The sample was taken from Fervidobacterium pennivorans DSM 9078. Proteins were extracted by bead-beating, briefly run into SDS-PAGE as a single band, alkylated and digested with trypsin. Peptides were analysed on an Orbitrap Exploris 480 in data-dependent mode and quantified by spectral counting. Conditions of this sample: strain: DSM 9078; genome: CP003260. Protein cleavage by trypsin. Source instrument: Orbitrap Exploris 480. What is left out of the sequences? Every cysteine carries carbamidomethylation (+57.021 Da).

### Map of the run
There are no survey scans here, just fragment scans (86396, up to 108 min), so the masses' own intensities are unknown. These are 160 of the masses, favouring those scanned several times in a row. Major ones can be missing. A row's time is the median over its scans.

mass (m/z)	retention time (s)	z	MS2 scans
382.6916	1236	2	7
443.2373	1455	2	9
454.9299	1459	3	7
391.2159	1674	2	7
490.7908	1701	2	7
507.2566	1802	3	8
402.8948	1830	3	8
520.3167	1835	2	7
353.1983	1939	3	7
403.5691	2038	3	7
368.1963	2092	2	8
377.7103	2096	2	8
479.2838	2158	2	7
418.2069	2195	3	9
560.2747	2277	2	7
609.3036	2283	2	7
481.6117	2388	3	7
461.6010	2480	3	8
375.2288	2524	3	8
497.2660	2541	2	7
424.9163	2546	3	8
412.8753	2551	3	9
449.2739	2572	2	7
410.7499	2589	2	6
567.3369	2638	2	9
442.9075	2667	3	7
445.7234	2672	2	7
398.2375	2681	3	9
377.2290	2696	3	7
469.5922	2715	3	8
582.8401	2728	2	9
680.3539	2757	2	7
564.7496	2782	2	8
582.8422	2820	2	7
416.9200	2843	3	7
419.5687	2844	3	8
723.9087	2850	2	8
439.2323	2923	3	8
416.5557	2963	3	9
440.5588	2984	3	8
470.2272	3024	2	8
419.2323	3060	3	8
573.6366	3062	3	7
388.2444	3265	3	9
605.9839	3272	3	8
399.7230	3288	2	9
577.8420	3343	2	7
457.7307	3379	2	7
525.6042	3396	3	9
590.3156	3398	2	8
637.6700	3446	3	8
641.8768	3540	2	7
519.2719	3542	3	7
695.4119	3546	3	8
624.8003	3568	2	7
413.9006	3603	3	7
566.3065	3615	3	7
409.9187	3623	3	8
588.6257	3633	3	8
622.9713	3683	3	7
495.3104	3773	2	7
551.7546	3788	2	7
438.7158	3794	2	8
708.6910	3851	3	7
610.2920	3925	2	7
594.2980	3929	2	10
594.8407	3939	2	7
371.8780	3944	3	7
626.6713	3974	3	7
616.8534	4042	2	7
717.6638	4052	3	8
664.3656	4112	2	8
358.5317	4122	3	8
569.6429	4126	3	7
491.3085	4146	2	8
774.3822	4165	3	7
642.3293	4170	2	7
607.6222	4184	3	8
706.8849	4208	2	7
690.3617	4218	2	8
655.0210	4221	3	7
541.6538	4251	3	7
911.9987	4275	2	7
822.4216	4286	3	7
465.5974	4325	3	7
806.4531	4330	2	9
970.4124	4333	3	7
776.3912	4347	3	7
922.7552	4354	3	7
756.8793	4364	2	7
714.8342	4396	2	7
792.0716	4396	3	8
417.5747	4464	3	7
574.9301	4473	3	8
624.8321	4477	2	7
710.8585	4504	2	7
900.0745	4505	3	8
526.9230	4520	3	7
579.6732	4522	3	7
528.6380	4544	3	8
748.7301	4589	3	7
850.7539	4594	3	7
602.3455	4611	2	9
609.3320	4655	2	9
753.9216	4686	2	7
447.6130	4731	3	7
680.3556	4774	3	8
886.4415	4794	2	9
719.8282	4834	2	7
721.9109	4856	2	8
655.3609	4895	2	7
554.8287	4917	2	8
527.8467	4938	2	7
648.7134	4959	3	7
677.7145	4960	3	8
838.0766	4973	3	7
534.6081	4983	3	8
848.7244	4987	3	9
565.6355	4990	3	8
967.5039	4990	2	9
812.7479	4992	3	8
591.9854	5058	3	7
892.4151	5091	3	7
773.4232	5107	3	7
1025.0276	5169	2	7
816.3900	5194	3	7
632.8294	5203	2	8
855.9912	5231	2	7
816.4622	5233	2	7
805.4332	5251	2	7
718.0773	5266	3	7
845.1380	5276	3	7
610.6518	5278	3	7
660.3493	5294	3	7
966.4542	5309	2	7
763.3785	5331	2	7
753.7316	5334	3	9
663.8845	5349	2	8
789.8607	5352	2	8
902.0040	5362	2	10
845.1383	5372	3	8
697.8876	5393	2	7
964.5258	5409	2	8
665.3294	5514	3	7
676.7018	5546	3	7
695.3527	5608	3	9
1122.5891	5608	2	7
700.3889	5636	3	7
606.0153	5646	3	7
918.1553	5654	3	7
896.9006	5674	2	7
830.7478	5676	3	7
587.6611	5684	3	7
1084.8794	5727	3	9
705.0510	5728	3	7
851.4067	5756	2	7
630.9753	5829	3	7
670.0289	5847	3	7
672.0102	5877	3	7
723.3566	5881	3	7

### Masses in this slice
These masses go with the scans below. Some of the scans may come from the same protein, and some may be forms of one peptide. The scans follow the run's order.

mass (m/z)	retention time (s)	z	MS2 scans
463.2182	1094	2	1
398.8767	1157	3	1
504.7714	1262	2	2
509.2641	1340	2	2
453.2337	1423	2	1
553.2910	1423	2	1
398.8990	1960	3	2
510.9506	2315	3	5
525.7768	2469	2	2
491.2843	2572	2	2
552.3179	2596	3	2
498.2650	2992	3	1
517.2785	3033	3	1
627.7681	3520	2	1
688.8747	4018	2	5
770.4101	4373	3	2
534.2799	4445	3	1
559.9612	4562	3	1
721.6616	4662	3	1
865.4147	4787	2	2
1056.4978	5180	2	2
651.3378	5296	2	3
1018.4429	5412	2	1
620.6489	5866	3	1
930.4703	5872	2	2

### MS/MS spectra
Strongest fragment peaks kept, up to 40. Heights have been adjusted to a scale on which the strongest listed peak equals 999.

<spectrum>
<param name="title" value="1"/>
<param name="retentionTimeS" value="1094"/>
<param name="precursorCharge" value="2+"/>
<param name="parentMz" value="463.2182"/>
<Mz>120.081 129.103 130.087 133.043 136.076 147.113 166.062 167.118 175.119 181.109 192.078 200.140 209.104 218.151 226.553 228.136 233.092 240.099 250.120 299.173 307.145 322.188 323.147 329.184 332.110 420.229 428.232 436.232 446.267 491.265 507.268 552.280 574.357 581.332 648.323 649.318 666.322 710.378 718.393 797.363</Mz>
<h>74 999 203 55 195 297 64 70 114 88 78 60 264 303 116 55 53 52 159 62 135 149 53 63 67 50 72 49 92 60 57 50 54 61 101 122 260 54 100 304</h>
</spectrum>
Matched peaks:
147.113	y(1)
218.151	y(2)
648.323	y(6)
129.103	y(1)-H2O
130.087	y(1)-NH3
200.140	y(2)-H2O
250.120	a(2)
332.110	SED internal
136.076	imm Y
Possible peptides:
#1 NYSEDVAK | probable, 90%

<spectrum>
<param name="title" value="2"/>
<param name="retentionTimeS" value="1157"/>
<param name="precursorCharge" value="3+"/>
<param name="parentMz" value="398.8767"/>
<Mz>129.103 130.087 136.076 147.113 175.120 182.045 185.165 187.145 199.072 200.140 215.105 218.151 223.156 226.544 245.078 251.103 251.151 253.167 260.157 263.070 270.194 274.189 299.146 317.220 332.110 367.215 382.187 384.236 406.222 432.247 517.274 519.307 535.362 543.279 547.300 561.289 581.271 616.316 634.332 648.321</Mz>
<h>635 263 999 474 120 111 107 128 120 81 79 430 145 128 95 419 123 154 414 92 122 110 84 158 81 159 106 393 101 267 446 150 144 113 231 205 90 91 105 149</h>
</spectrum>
Relative to scan 1, this peptide measures about 269.19 Da heavier. Shared peaks include scan 1's y(1), y(2) and y(6).
Matched peaks:
147.113	y(1)
218.151	y(2)
317.220	y(3)
432.247	y(4)
561.289	y(5)
648.321	y(6)
270.194	b(2)
384.236	b(3)
547.300	b(4)
634.332	b(5)
382.187	b(6)++
129.103	y(1)-H2O
130.087	y(1)-NH3
200.140	y(2)-H2O
543.279	y(5)-H2O
253.167	b(2)-NH3
616.316	b(5)-H2O
519.307	a(4)
215.105	DV internal
245.078	ED internal
251.103	YS internal
332.110	SED internal
136.076	imm Y
Possible peptides:
#1 IRNYSEDVAK | confident, 99%

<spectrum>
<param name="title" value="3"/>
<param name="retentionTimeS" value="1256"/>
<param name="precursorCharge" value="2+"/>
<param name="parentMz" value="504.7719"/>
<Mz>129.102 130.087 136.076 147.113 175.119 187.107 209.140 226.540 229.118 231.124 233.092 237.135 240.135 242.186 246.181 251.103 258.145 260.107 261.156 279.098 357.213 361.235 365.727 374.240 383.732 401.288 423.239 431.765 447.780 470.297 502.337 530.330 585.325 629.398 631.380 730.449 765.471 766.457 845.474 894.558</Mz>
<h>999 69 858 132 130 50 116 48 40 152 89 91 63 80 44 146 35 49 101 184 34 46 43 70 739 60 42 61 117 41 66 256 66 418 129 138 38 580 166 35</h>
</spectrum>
Matched peaks:
147.113	y(1)
261.156	y(2)
374.240	y(3)
502.337	y(4)
631.380	y(5)
730.449	y(6)
365.727	y(6)++
845.474	y(7)
423.239	y(7)++
279.098	b(2)
129.102	y(1)-H2O
130.087	y(1)-NH3
357.213	y(3)-NH3
251.103	a(2)
470.297	VEKI internal
136.076	imm Y
Possible peptides:
#1 YDVEKINK | confident, 99%
Likely co-fragmented peptide: IKHVEIIR (2+, m/z 504.32): y(1) 175.119, b(2) 242.186, y(3) 401.288, y(4) 530.330, y(5) 629.398, y(6) 766.457, y(7) 894.558

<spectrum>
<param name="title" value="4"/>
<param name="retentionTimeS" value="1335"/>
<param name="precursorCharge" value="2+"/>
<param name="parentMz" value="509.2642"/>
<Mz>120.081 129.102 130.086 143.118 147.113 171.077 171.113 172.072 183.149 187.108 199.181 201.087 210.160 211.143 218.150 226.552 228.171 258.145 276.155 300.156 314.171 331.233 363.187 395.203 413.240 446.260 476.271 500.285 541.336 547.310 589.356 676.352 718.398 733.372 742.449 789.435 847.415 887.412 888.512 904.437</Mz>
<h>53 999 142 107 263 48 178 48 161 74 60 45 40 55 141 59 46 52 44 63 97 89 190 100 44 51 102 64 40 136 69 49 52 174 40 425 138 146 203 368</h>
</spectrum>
Matched peaks:
147.113	y(1)
218.150	y(2)
331.233	y(3)
446.260	y(4)
547.310	y(5)
676.352	y(6)
733.372	y(7)
847.415	y(8)
904.437	y(9)
171.113	b(2)
129.102	y(1)-H2O
130.086	y(1)-NH3
887.412	y(9)-NH3
143.118	a(2)
300.156	DIA internal
Possible peptides:
#1 LGNGETDIAK | confident, 99%

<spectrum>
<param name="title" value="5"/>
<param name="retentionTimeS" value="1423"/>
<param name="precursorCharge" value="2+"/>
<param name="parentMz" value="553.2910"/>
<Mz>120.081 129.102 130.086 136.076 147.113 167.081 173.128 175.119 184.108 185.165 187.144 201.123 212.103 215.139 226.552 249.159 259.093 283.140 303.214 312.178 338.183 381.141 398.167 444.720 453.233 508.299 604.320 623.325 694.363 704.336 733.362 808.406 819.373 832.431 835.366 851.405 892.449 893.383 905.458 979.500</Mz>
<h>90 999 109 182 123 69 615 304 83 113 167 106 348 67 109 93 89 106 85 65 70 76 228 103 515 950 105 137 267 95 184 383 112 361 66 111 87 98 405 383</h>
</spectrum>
Matched peaks:
175.119	y(1)
312.178	y(2)
508.299	y(4)
623.325	y(5)
694.363	y(6)
808.406	y(7)
905.458	y(8)
453.233	y(8)++
201.123	b(2)
444.720	y(8)-NH3++
173.128	a(2)
184.108	PN-CO internal
212.103	PN internal
283.140	PNA internal
398.167	PNAD internal
Possible peptides:
#1 SLPNADPVHR | confident, 99%

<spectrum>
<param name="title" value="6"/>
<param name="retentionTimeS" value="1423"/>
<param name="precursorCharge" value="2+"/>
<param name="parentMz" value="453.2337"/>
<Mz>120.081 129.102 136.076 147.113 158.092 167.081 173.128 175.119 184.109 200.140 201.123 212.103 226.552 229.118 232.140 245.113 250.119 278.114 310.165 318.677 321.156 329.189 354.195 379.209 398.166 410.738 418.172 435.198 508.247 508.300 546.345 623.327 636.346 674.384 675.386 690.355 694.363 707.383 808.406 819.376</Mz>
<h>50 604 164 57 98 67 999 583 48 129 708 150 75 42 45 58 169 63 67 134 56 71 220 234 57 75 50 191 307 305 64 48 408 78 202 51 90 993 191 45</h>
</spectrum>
Compared with scan 5, this peptide measures about 200.11 Da lighter. Shared peaks include that scan's y(1), y(4), y(5), y(6) and y(7).
Matched peaks:
175.119	y(1)
508.300	y(4)
623.327	y(5)
694.363	y(6)
808.406	y(7)
212.103	b(2)
398.166	b(4)
158.092	y(1)-NH3
184.109	a(2)
Possible peptides:
#1 PNADPVHR | confident, 99%

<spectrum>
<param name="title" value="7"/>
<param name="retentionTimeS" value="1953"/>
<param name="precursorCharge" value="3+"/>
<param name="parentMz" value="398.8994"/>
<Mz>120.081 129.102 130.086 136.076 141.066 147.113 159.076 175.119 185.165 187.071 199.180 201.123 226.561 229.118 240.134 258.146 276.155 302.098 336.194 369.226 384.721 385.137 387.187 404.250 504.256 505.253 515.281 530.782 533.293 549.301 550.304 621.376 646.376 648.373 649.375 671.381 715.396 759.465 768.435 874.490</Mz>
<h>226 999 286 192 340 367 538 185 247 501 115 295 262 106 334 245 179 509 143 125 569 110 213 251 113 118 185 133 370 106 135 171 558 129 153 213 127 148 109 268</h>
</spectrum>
Matched peaks:
175.119	y(1)
671.381	y(6)
336.194	y(6)++
768.435	y(7)
384.721	y(7)++
185.165	a(2)
Possible peptides:
#1 IVVDPPDVKGR | probable, 90%
Likely co-fragmented peptide: MGEDILEKEK (3+, m/z 397.87): y(1) 147.113, y(2) 276.155, y(3) 404.250, y(4) 533.293, y(5) 646.376, y(6) 759.465, y(7) 874.490

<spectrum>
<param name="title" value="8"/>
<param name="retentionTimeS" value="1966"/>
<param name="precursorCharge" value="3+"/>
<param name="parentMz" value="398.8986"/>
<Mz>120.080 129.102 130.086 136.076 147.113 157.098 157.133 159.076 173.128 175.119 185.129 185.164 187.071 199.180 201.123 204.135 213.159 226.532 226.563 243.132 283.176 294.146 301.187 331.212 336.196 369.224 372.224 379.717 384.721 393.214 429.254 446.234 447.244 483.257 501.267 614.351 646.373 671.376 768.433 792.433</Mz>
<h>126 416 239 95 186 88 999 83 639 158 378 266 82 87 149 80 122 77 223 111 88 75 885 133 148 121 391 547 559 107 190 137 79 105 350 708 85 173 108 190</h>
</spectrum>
The same precursor as scan 7 and at about the same time. Shared peaks include that scan's y(1), y(6), y(6)++, y(7) and y(7)++.
Matched peaks:
175.119	y(1)
671.376	y(6)
336.196	y(6)++
768.433	y(7)
384.721	y(7)++
213.159	b(2)
483.257	y(9)-NH3++
185.164	a(2)
Possible peptides:
#1 IVVDPPDVKGR | probable, 90%

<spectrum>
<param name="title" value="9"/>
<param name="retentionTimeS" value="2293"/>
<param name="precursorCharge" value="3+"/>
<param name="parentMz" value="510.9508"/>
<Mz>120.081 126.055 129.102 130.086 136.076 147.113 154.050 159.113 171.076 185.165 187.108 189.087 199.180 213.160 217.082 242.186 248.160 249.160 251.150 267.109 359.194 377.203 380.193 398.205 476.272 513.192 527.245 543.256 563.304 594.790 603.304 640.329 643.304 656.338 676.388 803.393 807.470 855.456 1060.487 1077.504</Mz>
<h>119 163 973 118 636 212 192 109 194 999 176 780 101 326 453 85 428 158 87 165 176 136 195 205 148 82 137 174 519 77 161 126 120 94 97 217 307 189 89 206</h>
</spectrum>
Matched peaks:
147.113	y(1)
248.160	y(2)
377.203	y(3)
476.272	y(4)
563.304	y(5)
676.388	y(6)
1077.504	y(10)
603.304	y(11)++
213.160	b(2)
855.456	b(8)
129.102	y(1)-H2O
130.086	y(1)-NH3
359.194	y(3)-H2O
1060.487	y(10)-NH3
594.790	y(11)-NH3++
185.165	a(2)
Possible peptides:
#1 VIIKDDGNISVETK | confident, 99%

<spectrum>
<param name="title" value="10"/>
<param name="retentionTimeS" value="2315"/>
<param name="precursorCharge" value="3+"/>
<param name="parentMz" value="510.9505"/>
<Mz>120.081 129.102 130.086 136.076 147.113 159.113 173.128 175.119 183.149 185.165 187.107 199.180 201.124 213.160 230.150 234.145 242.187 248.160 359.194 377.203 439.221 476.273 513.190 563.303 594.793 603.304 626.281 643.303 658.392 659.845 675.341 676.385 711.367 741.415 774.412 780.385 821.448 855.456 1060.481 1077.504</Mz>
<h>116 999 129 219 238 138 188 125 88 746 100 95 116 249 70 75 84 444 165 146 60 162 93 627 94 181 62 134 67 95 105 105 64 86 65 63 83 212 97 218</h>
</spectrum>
Same precursor as scan 9 and at about the same time. The peaks in common include scan 9's y(1), y(2), y(3), y(4), y(5), y(6), y(10) and y(11)++.
Matched peaks:
147.113	y(1)
248.160	y(2)
377.203	y(3)
476.273	y(4)
563.303	y(5)
676.385	y(6)
1077.504	y(10)
603.304	y(11)++
659.845	y(12)++
213.160	b(2)
741.415	b(7)
855.456	b(8)
129.102	y(1)-H2O
130.086	y(1)-NH3
230.150	y(2)-H2O
359.194	y(3)-H2O
1060.481	y(10)-NH3
594.793	y(11)-NH3++
185.165	a(2)
159.113	SV-CO internal
173.128	IS-CO internal
187.107	SV internal
201.124	IS internal
242.187	IK internal
Possible peptides:
#1 VIIKDDGNISVETK | confident, 99%

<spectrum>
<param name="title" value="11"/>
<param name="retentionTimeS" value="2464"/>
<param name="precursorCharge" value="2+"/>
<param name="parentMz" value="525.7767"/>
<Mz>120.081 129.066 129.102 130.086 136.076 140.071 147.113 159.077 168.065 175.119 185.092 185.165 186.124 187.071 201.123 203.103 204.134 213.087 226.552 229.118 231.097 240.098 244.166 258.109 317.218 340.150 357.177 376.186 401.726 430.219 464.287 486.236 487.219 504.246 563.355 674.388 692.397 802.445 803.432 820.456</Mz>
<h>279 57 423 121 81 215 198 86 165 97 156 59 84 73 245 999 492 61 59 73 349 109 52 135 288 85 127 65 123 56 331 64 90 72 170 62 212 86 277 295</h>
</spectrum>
Matched peaks:
147.113	y(1)
204.134	y(2)
317.218	y(3)
464.287	y(4)
563.355	y(5)
692.397	y(6)
820.456	y(7)
231.097	b(2)
129.102	y(1)-H2O
130.086	y(1)-NH3
186.124	y(2)-H2O
674.388	y(6)-H2O
802.445	y(7)-H2O
803.432	y(7)-NH3
401.726	y(7)-H2O++
213.087	b(2)-H2O
203.103	a(2)
201.123	EV-CO internal
229.118	EV internal
240.098	EQ-H2O internal
258.109	EQ internal
357.177	QEV internal
376.186	EVF internal
504.246	QEVF internal
120.081	imm F
Possible peptides:
#1 TEQEVFLGK | confident, 99%

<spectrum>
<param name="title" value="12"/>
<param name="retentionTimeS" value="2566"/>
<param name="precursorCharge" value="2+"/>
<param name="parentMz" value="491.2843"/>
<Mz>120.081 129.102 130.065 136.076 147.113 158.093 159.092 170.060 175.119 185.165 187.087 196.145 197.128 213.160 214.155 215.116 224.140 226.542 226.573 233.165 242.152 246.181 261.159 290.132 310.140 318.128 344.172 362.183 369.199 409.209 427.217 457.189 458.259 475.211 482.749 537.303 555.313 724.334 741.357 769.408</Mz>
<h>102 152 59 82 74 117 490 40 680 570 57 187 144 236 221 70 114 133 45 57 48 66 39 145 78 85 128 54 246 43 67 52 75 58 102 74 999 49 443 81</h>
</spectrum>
Against scan 8, the neutral mass is about 213.12 Da lighter. The peaks in common include scan 8's b(2). Shifted by that mass: scan 8's y(6) to 458.259 (y(4) here), y(7) to 555.313 (y(5) here).
Matched peaks:
147.113	y(1)
246.181	y(2)
458.259	y(4)
555.313	y(5)
769.408	y(7)
213.160	b(2)
129.102	y(1)-H2O
537.303	y(5)-H2O
185.165	a(2)
310.140	DPP internal
409.209	VDPP internal
Possible peptides:
#1 IVVDPPDVK | confident, 99%

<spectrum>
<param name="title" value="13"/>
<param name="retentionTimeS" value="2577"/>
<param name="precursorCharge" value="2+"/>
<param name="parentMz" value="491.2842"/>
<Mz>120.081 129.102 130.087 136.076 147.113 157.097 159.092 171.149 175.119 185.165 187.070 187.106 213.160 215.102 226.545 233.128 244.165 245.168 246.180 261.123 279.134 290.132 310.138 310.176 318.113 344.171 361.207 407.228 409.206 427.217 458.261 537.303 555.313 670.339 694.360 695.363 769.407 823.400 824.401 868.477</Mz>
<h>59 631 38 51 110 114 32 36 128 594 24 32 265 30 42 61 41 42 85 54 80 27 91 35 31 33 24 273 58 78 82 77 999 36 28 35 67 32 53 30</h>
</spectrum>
The same precursor as scan 12 and at about the same time. Shared peaks include that scan's b(2), y(1), y(2), y(4), y(5) and y(7).
Matched peaks:
147.113	y(1)
246.180	y(2)
361.207	y(3)
458.261	y(4)
555.313	y(5)
670.339	y(6)
769.407	y(7)
868.477	y(8)
213.160	b(2)
129.102	y(1)-H2O
130.087	y(1)-NH3
537.303	y(5)-H2O
185.165	a(2)
187.106	VD-CO internal
215.102	VD internal
310.138	DPP internal
409.206	VDPP internal
Possible peptides:
#1 IVVDPPDVK | confident, 99%

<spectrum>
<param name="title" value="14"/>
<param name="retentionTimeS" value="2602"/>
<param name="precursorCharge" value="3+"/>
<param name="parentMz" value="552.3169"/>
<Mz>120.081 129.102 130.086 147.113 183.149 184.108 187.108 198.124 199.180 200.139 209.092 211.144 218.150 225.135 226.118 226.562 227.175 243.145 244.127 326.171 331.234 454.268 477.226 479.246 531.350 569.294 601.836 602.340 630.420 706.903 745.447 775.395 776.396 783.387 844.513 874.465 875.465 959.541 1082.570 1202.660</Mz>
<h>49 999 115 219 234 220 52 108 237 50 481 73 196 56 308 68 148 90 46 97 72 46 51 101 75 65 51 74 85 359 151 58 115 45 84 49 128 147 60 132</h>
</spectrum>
Matched peaks:
147.113	y(1)
218.150	y(2)
331.234	y(3)
531.350	y(5)
630.420	y(6)
745.447	y(7)
844.513	y(8)
959.541	y(9)
1202.660	y(11)
601.836	y(11)++
706.903	y(13)++
243.145	b(2)
129.102	y(1)-H2O
130.086	y(1)-NH3
200.139	y(2)-H2O
225.135	b(2)-H2O
226.118	b(2)-NH3
326.171	PID internal
454.268	KPID internal
569.294	PIDKD internal
602.340	y(11)++ 13C
Possible peptides:
#1 NKPIDKDVDVSLLAK | confident, 99%

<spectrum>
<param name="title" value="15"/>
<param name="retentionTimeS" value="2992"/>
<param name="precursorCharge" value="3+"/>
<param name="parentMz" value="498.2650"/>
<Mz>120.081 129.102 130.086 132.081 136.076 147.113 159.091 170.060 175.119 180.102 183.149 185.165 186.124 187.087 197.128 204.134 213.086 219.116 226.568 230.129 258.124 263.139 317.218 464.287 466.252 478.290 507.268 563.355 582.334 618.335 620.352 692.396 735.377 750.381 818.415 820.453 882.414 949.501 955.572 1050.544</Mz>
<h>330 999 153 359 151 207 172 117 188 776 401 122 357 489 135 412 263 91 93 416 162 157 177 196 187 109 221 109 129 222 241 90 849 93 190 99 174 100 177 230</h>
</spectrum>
Relative to scan 11, the neutral mass is about 442.23 Da heavier. Shared peaks include that scan's y(1), y(2), y(3), y(4), y(5), y(6) and y(7).
Matched peaks:
147.113	y(1)
204.134	y(2)
317.218	y(3)
464.287	y(4)
563.355	y(5)
692.396	y(6)
820.453	y(7)
949.501	y(8)
1050.544	y(9)
618.335	y(11)++
258.124	b(2)
129.102	y(1)-H2O
130.086	y(1)-NH3
186.124	y(2)-H2O
466.252	y(8)-H2O++
230.129	a(2)
120.081	imm F
159.091	imm W
Possible peptides:
#1 AWGKTEQEVFLGK | confident, 99%

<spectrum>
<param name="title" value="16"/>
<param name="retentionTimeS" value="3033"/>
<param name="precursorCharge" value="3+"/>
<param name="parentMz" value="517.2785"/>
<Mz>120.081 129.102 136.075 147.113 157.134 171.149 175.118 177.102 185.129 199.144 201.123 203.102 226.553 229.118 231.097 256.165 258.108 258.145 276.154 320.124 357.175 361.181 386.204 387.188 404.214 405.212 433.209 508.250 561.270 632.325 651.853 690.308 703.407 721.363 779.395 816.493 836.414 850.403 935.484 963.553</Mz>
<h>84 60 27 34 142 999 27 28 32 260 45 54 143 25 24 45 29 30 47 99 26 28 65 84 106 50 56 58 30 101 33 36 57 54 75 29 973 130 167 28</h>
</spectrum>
Relative to scan 11, the neutral mass is about 499.27 Da heavier. The peaks in common include scan 11's b(2). Moved by the same mass: scan 11's y(2) to 703.407 (y(6) here), y(3) to 816.493 (y(7) here), y(4) to 963.553 (y(8) here).
Matched peaks:
175.118	y(1)
703.407	y(6)
816.493	y(7)
963.553	y(8)
231.097	b(2)
651.853	y(11)-NH3++
203.102	a(2)
120.081	imm F
Possible peptides:
#1 TEQEVFLGKELTR | probable, 90%
Likely co-fragmented peptide: VVGFDIQEK (2+, m/z 517.78): y(1) 147.113, b(2) 199.144, b(3) 256.165, y(2) 276.154, y(3) 404.214, y(5) 632.325, y(6) 779.395, y(7) 836.414, y(8) 935.484

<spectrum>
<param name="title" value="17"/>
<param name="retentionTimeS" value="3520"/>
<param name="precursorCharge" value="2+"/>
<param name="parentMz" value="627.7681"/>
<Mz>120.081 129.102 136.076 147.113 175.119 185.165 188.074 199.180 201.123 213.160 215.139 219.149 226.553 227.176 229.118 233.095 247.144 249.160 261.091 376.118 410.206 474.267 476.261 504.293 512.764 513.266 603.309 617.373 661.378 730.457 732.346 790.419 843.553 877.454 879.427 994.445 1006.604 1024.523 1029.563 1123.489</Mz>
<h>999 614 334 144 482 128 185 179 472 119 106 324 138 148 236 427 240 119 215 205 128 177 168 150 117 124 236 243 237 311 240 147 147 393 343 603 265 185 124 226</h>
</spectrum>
Matched peaks:
175.119	y(1)
474.267	y(4)
603.309	y(5)
732.346	y(6)
879.427	y(7)
994.445	y(8)
1123.489	y(9)
261.091	b(2)
376.118	b(3)
233.095	a(2)
201.123	ID-CO internal
229.118	ID internal
120.081	imm F
Possible peptides:
#1 MEDFEEAIDR | confident, 99%

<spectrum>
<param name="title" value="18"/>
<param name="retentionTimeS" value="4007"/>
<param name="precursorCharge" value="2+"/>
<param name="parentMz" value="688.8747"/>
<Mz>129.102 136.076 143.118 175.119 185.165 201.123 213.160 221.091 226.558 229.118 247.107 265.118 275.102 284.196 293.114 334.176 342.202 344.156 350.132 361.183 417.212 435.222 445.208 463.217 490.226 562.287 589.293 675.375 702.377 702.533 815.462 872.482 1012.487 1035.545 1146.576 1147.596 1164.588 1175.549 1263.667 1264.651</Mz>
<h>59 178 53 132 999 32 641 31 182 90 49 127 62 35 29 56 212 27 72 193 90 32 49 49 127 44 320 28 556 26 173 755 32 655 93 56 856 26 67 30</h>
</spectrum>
Matched peaks:
175.119	y(1)
361.183	y(3)
490.226	y(4)
589.293	y(5)
702.377	y(6)
815.462	y(7)
872.482	y(8)
1035.545	y(9)
1164.588	y(10)
1263.667	y(11)
213.160	b(2)
342.202	b(3)
562.287	b(5)
675.375	b(6)
344.156	y(3)-NH3
1146.576	y(10)-H2O
185.165	a(2)
201.123	VE-CO internal
221.091	YG internal
229.118	VE internal
265.118	EY-CO internal
275.102	EY-H2O internal
284.196	GII internal
293.114	EY internal
334.176	YGI internal
350.132	EYG internal
463.217	EYGI internal
136.076	imm Y
Possible peptides:
#1 LVEYGIIVEGER | confident, 99%

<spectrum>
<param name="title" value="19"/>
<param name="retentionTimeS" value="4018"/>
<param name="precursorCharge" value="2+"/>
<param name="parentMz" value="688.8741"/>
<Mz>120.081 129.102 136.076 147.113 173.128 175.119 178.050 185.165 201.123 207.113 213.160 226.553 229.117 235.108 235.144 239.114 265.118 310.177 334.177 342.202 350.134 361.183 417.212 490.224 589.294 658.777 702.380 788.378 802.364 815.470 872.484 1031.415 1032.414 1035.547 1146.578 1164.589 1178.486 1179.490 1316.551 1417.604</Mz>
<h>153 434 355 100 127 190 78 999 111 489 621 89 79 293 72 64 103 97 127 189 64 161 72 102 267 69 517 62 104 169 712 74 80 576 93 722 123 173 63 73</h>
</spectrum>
Same precursor as scan 18 and at about the same time. Recurring here: scan 18's y(1), y(3), y(4), y(5), y(6), y(8), y(9) and y(10).
Matched peaks:
175.119	y(1)
361.183	y(3)
490.224	y(4)
589.294	y(5)
702.380	y(6)
872.484	y(8)
1035.547	y(9)
1164.589	y(10)
213.160	b(2)
342.202	b(3)
1146.578	y(10)-H2O
185.165	a(2)
201.123	VE-CO internal
229.117	VE internal
334.177	YGI internal
350.134	EYG internal
136.076	imm Y
Possible peptides:
#1 LVEYGIIVEGER | confident, 99%

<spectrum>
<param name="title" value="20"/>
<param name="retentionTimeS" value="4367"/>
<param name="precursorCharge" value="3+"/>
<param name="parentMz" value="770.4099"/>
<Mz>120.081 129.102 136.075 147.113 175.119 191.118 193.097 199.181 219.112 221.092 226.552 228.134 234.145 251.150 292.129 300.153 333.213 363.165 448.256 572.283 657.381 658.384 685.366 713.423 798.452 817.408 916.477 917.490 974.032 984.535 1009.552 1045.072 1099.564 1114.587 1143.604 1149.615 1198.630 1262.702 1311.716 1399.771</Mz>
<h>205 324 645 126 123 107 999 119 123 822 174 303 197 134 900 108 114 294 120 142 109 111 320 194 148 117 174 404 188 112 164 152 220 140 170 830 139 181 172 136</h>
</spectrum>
Matched peaks:
147.113	y(1)
234.145	y(2)
333.213	y(3)
1149.615	y(10)
1262.702	y(11)
917.490	y(16)++
974.032	y(17)++
1009.552	y(18)++
1045.072	y(19)++
221.092	b(2)
292.129	b(3)
363.165	b(4)
129.102	y(1)-H2O
193.097	a(2)
251.150	LH internal
136.075	imm Y
Possible peptides:
#1 GYAALGYTLHLPAEDKYLVSK | confident, 99%

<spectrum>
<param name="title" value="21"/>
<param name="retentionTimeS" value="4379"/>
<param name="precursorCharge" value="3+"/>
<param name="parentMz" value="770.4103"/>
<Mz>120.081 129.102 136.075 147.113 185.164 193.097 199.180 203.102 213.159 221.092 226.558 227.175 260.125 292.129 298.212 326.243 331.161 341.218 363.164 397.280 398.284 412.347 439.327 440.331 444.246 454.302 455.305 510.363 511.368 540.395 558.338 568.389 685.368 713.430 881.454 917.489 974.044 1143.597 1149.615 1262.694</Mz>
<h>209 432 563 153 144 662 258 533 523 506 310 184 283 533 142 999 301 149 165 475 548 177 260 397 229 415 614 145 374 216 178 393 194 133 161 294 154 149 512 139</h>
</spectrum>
Same precursor as scan 20 and at about the same time. The peaks in common include that scan's b(2), b(3), b(4), y(1), y(10), y(11) and y(16)++.
Matched peaks:
147.113	y(1)
1149.615	y(10)
1262.694	y(11)
917.489	y(16)++
221.092	b(2)
292.129	b(3)
363.164	b(4)
129.102	y(1)-H2O
193.097	a(2)
136.075	imm Y
Possible peptides:
#1 GYAALGYTLHLPAEDKYLVSK | probable, 90%

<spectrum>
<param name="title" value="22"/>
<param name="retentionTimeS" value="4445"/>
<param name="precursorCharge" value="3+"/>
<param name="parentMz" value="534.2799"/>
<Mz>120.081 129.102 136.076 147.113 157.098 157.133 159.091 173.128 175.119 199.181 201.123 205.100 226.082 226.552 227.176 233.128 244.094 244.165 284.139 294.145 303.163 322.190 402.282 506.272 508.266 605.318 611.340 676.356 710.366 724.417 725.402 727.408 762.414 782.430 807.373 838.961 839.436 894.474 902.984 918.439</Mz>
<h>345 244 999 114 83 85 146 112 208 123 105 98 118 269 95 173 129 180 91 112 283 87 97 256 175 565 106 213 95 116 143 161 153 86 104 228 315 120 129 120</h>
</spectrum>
Matched peaks:
175.119	y(1)
322.190	y(2)
508.266	y(3)
605.318	y(4)
303.163	y(4)++
676.356	y(5)
762.414	b(7)
284.139	PW internal
120.081	imm F
136.076	imm Y
159.091	imm W
Possible peptides:
#1 NGKLYSVYAPWFR | confident, 99%

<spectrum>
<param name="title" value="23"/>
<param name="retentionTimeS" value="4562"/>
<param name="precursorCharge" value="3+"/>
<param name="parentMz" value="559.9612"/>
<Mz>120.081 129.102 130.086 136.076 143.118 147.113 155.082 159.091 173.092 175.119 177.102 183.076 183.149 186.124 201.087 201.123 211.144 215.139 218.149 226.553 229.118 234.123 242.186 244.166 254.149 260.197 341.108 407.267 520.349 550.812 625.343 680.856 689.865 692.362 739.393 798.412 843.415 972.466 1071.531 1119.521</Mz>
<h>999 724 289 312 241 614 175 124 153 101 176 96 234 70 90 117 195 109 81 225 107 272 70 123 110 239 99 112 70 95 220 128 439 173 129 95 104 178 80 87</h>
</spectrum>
Matched peaks:
147.113	y(1)
260.197	y(2)
407.267	y(3)
625.343	y(10)++
689.865	y(11)++
739.393	y(12)++
201.087	b(2)
129.102	y(1)-H2O
130.086	y(1)-NH3
242.186	y(2)-H2O
680.856	y(11)-H2O++
183.076	b(2)-H2O
173.092	a(2)
201.123	TV internal
229.118	VE internal
120.081	imm F
Possible peptides:
#1 EAVEELRETVDFLK | probable, 90%

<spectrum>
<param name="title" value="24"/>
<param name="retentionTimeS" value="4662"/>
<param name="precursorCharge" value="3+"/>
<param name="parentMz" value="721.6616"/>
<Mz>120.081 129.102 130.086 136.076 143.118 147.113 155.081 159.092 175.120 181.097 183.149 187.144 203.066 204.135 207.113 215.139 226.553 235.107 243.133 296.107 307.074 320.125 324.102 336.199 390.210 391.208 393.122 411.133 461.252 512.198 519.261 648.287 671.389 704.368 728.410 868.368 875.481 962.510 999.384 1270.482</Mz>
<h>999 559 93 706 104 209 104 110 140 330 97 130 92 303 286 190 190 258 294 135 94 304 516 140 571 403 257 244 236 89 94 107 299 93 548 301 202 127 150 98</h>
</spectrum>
Matched peaks:
147.113	y(1)
204.135	y(2)
390.210	y(3)
461.252	y(4)
671.389	y(6)
336.199	y(6)++
728.410	y(7)
875.481	y(8)
962.510	y(9)
648.287	b(5)
868.368	b(7)
129.102	y(1)-H2O
130.086	y(1)-NH3
1270.482	b(11)-H2O
155.081	GP internal
203.066	SD internal
207.113	SF-CO internal
235.107	SF internal
120.081	imm F
136.076	imm Y
159.092	imm W
Possible peptides:
#1 KMVCEYGMSDSFGPLAWGK | confident, 99%

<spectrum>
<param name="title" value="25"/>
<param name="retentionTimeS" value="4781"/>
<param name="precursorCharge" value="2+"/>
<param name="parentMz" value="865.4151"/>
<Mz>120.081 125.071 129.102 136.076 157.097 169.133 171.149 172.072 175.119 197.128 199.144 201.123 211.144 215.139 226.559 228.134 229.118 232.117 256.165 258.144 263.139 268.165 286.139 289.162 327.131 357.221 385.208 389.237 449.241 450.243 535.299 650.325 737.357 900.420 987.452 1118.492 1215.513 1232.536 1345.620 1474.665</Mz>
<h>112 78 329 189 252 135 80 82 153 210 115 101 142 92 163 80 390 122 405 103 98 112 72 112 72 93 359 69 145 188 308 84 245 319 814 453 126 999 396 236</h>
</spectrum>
Matched peaks:
175.119	y(1)
289.162	y(2)
535.299	y(4)
650.325	y(5)
737.357	y(6)
900.420	y(7)
987.452	y(8)
1118.492	y(9)
1232.536	y(10)
1345.620	y(11)
1474.665	y(12)
157.097	b(2)
256.165	b(3)
385.208	b(4)
1215.513	y(10)-NH3
129.102	a(2)
171.149	VV-CO internal
199.144	VV internal
201.123	VE-CO internal
228.134	IN internal
229.118	VE internal
120.081	imm F
136.076	imm Y
Possible peptides:
#1 GVVEINMSYSDFVNR | confident, 99%

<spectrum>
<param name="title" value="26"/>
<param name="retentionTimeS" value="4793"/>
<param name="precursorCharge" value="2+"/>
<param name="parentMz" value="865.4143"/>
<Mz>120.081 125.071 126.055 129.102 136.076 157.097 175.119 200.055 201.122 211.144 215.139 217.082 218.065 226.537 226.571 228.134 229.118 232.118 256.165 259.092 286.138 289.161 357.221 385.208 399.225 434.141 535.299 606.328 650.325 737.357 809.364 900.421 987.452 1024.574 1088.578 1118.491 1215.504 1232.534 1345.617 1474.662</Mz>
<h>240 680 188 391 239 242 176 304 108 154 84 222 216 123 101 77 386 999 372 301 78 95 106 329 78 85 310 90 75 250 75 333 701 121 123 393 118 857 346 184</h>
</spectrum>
The same precursor as scan 25 and at about the same time. Shared peaks include scan 25's y(5), y(6), y(7), y(8), y(9), y(10), y(11) and y(12).
Matched peaks:
175.119	y(1)
289.161	y(2)
535.299	y(4)
650.325	y(5)
737.357	y(6)
900.421	y(7)
987.452	y(8)
1118.491	y(9)
1232.534	y(10)
1345.617	y(11)
1474.662	y(12)
157.097	b(2)
256.165	b(3)
385.208	b(4)
1215.504	y(10)-NH3
129.102	a(2)
201.122	VE-CO internal
228.134	IN internal
229.118	VE internal
120.081	imm F
136.076	imm Y
Possible peptides:
#1 GVVEINMSYSDFVNR | confident, 99%

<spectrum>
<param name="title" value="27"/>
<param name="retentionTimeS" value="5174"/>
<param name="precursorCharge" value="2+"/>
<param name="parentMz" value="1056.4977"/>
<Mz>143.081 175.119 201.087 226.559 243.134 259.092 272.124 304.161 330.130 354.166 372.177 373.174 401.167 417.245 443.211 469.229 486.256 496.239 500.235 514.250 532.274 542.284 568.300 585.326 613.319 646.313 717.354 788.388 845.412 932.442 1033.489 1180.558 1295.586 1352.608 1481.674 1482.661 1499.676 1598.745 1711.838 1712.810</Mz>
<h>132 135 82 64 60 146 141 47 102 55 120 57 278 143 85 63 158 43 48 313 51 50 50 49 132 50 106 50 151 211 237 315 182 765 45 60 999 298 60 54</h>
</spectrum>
Matched peaks:
175.119	y(1)
304.161	y(2)
417.245	y(3)
532.274	y(4)
646.313	y(5)
717.354	y(6)
788.388	y(7)
845.412	y(8)
1033.489	y(10)
1295.586	y(12)
1352.608	y(13)
1499.676	y(14)
1598.745	y(15)
1711.838	y(16)
143.081	b(2)
272.124	b(3)
401.167	b(4)
514.250	b(5)
613.319	b(6)
932.442	b(9)
1180.558	b(11)
1481.674	y(14)-H2O
1482.661	y(14)-NH3
496.239	b(5)-H2O
373.174	a(4)
486.256	a(5)
585.326	a(6)
201.087	AE internal
243.134	EL internal
259.092	EE internal
330.130	AEE internal
354.166	EEL-H2O internal
372.177	EEL internal
443.211	AEEL internal
Possible peptides:
#1 AAEELVFGDFTSGAANDIER | confident, 99%

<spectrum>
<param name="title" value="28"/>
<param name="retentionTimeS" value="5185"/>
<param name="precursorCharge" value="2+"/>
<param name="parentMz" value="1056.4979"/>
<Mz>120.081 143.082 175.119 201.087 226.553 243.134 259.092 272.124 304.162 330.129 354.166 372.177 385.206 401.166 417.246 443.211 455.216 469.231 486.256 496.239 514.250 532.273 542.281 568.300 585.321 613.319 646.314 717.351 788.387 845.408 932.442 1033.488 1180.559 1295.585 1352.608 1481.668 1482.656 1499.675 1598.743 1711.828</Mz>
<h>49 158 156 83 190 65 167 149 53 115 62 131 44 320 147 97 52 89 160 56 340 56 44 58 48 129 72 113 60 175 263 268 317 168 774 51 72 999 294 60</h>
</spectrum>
Same precursor as scan 27 and at about the same time. Shared peaks include scan 27's y(7), y(8), y(10), y(12), y(13), y(14), y(15) and y(16).
Matched peaks:
175.119	y(1)
304.162	y(2)
417.246	y(3)
532.273	y(4)
646.314	y(5)
717.351	y(6)
788.387	y(7)
845.408	y(8)
1033.488	y(10)
1295.585	y(12)
1352.608	y(13)
1499.675	y(14)
1598.743	y(15)
1711.828	y(16)
143.082	b(2)
272.124	b(3)
401.166	b(4)
514.250	b(5)
613.319	b(6)
932.442	b(9)
1180.559	b(11)
1481.668	y(14)-H2O
1482.656	y(14)-NH3
496.239	b(5)-H2O
486.256	a(5)
585.321	a(6)
201.087	AE internal
243.134	EL internal
259.092	EE internal
330.129	AEE internal
354.166	EEL-H2O internal
372.177	EEL internal
443.211	AEEL internal
120.081	imm F
Possible peptides:
#1 AAEELVFGDFTSGAANDIER | confident, 99%

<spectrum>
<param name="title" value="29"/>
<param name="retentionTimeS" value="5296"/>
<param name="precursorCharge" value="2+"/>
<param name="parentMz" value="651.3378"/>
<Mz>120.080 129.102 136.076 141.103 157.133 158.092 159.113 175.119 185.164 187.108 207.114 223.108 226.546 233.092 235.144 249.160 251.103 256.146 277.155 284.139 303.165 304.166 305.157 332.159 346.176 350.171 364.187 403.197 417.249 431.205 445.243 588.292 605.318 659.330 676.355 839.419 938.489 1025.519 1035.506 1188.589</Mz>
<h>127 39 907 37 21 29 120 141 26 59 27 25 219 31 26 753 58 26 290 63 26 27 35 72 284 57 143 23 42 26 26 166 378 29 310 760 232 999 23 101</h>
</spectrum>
Against scan 22, this peptide measures about 299.16 Da lighter. Recurring here: that scan's y(1), y(4) and y(5).
Matched peaks:
175.119	y(1)
605.318	y(4)
676.355	y(5)
839.419	y(6)
938.489	y(7)
1025.519	y(8)
1188.589	y(9)
277.155	b(2)
364.187	b(3)
158.092	y(1)-NH3
305.157	y(2)-NH3
588.292	y(4)-NH3
659.330	y(5)-NH3
346.176	b(3)-H2O
445.243	b(4)-H2O
249.160	a(2)
159.113	SV-CO internal
187.108	SV internal
223.108	YS-CO internal
233.092	YS-H2O internal
251.103	YS internal
256.146	PW-CO internal
284.139	PW internal
332.159	YAP internal
350.171	YSV internal
431.205	PWF internal
120.080	imm F
136.076	imm Y
Possible peptides:
#1 LYSVYAPWFR | confident, 99%

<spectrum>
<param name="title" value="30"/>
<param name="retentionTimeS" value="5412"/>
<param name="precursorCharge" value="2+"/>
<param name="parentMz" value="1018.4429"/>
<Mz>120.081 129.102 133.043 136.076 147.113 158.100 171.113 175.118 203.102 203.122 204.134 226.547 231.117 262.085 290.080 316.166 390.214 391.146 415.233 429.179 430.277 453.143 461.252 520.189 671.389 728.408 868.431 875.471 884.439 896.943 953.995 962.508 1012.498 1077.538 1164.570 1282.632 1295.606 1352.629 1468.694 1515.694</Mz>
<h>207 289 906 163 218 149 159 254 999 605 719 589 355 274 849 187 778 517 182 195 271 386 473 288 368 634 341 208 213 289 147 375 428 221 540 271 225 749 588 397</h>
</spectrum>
Matched peaks:
147.113	y(1)
204.134	y(2)
390.214	y(3)
461.252	y(4)
671.389	y(6)
728.408	y(7)
875.471	y(8)
962.508	y(9)
1077.538	y(10)
1164.570	y(11)
1295.606	y(12)
1352.629	y(13)
1515.694	y(14)
231.117	b(2)
391.146	b(3)
520.189	b(4)
129.102	y(1)-H2O
203.122	a(2)
262.085	CE-CO internal
290.080	CE internal
415.233	FGPL internal
453.143	CEY internal
120.081	imm F
133.043	imm C(cam)
136.076	imm Y
Possible peptides:
#1 MVCEYGMSDSFGPLAWGK selected as M+1 | confident, 99%

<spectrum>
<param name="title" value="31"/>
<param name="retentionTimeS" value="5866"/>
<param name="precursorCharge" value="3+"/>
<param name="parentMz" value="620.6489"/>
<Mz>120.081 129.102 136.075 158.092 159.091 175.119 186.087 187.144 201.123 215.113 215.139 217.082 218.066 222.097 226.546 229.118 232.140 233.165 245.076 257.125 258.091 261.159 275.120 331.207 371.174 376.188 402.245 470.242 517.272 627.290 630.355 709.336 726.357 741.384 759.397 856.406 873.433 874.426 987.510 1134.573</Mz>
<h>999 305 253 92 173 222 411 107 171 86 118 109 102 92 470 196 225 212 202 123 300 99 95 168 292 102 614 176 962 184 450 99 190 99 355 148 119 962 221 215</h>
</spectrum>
Matched peaks:
175.119	y(1)
232.140	y(2)
331.207	y(3)
402.245	y(4)
517.272	y(5)
630.355	y(6)
759.397	y(7)
874.426	y(8)
987.510	y(9)
1134.573	y(10)
186.087	b(2)
257.125	b(3)
627.290	b(6)
726.357	b(7)
873.433	b(8)
215.113	y(2)-NH3
741.384	y(7)-H2O
709.336	b(7)-NH3
856.406	b(8)-NH3
158.092	a(2)
201.123	ID-CO internal
217.082	DE-CO internal
229.118	ID internal
233.165	FI-CO internal
245.076	DE internal
258.091	PC internal
261.159	FI internal
371.174	PCI internal
376.188	FID internal
470.242	PCIV internal
120.081	imm F
Possible peptides:
#1 ANAPCIVFIDEIDAVGR | confident, 99%

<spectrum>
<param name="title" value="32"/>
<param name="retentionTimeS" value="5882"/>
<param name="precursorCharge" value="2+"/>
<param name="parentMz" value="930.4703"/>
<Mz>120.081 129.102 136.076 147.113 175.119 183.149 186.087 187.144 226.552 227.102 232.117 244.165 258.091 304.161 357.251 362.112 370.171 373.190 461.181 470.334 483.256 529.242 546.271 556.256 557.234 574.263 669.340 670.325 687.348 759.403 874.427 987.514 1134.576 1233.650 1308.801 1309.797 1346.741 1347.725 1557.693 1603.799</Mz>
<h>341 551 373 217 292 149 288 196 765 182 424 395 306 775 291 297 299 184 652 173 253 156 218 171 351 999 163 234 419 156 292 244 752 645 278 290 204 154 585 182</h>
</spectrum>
The same neutral mass as scan 31, in a different charge state and at about the same time. Recurring here: scan 31's b(2), y(1), y(7), y(8), y(9) and y(10).
Matched peaks:
175.119	y(1)
759.403	y(7)
874.427	y(8)
987.514	y(9)
1134.576	y(10)
1233.650	y(11)
1346.741	y(12)
1603.799	y(14)
186.087	b(2)
373.190	CIV internal
120.081	imm F
Possible peptides:
#1 ANAPCIVFIDEIDAVGR | confident, 99%

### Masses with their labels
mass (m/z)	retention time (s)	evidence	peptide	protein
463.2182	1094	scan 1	NYSEDVAK	ftsH
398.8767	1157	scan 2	IRNYSEDVAK	ftsH
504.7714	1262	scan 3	YDVEKINK	ftsH
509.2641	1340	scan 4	LGNGETDIAK	ftsH
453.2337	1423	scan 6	PNADPVHR	ftsH
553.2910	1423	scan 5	SLPNADPVHR	ftsH
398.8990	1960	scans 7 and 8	IVVDPPDVKGR	ftsH
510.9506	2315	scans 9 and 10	VIIKDDGNISVETK	ftsH
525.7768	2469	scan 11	TEQEVFLGK	ftsH
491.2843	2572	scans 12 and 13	IVVDPPDVK	ftsH
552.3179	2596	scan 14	NKPIDKDVDVSLLAK	ftsH
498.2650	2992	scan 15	AWGKTEQEVFLGK	ftsH
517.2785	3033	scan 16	TEQEVFLGKELTR	ftsH
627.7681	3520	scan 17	MEDFEEAIDR	ftsH
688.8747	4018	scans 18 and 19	LVEYGIIVEGER	ftsH
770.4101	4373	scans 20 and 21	GYAALGYTLHLPAEDKYLVSK	ftsH
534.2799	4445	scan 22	NGKLYSVYAPWFR	ftsH
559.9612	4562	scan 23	EAVEELRETVDFLK	ftsH
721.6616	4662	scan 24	KMVCEYGMSDSFGPLAWGK	ftsH
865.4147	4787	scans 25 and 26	GVVEINMSYSDFVNR	ftsH
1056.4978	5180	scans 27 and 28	AAEELVFGDFTSGAANDIER	ftsH
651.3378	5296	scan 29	LYSVYAPWFR	ftsH
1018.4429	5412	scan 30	MVCEYGMSDSFGPLAWGK selected as M+1	ftsH
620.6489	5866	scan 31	ANAPCIVFIDEIDAVGR	ftsH
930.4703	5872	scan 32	ANAPCIVFIDEIDAVGR	ftsH

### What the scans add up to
- Scans 1, 2, 3, 4, 5, 6, 7, 8, 9, 10, 11, 12, 13, 14, 15, 16, 17, 18, 19, 20, 21, 22, 23, 24, 25, 26, 27, 28, 29, 30, 31 and 32: 24 peptides of ATP-dependent zinc metalloprotease FtsH (ftsH, H9UAJ7). These scans cover residues 30-101, 167-180, 250-266, 325-335, 345-359, 390-399, 432-441, 448-468, 483-502 and 509-550 of its 616 residues.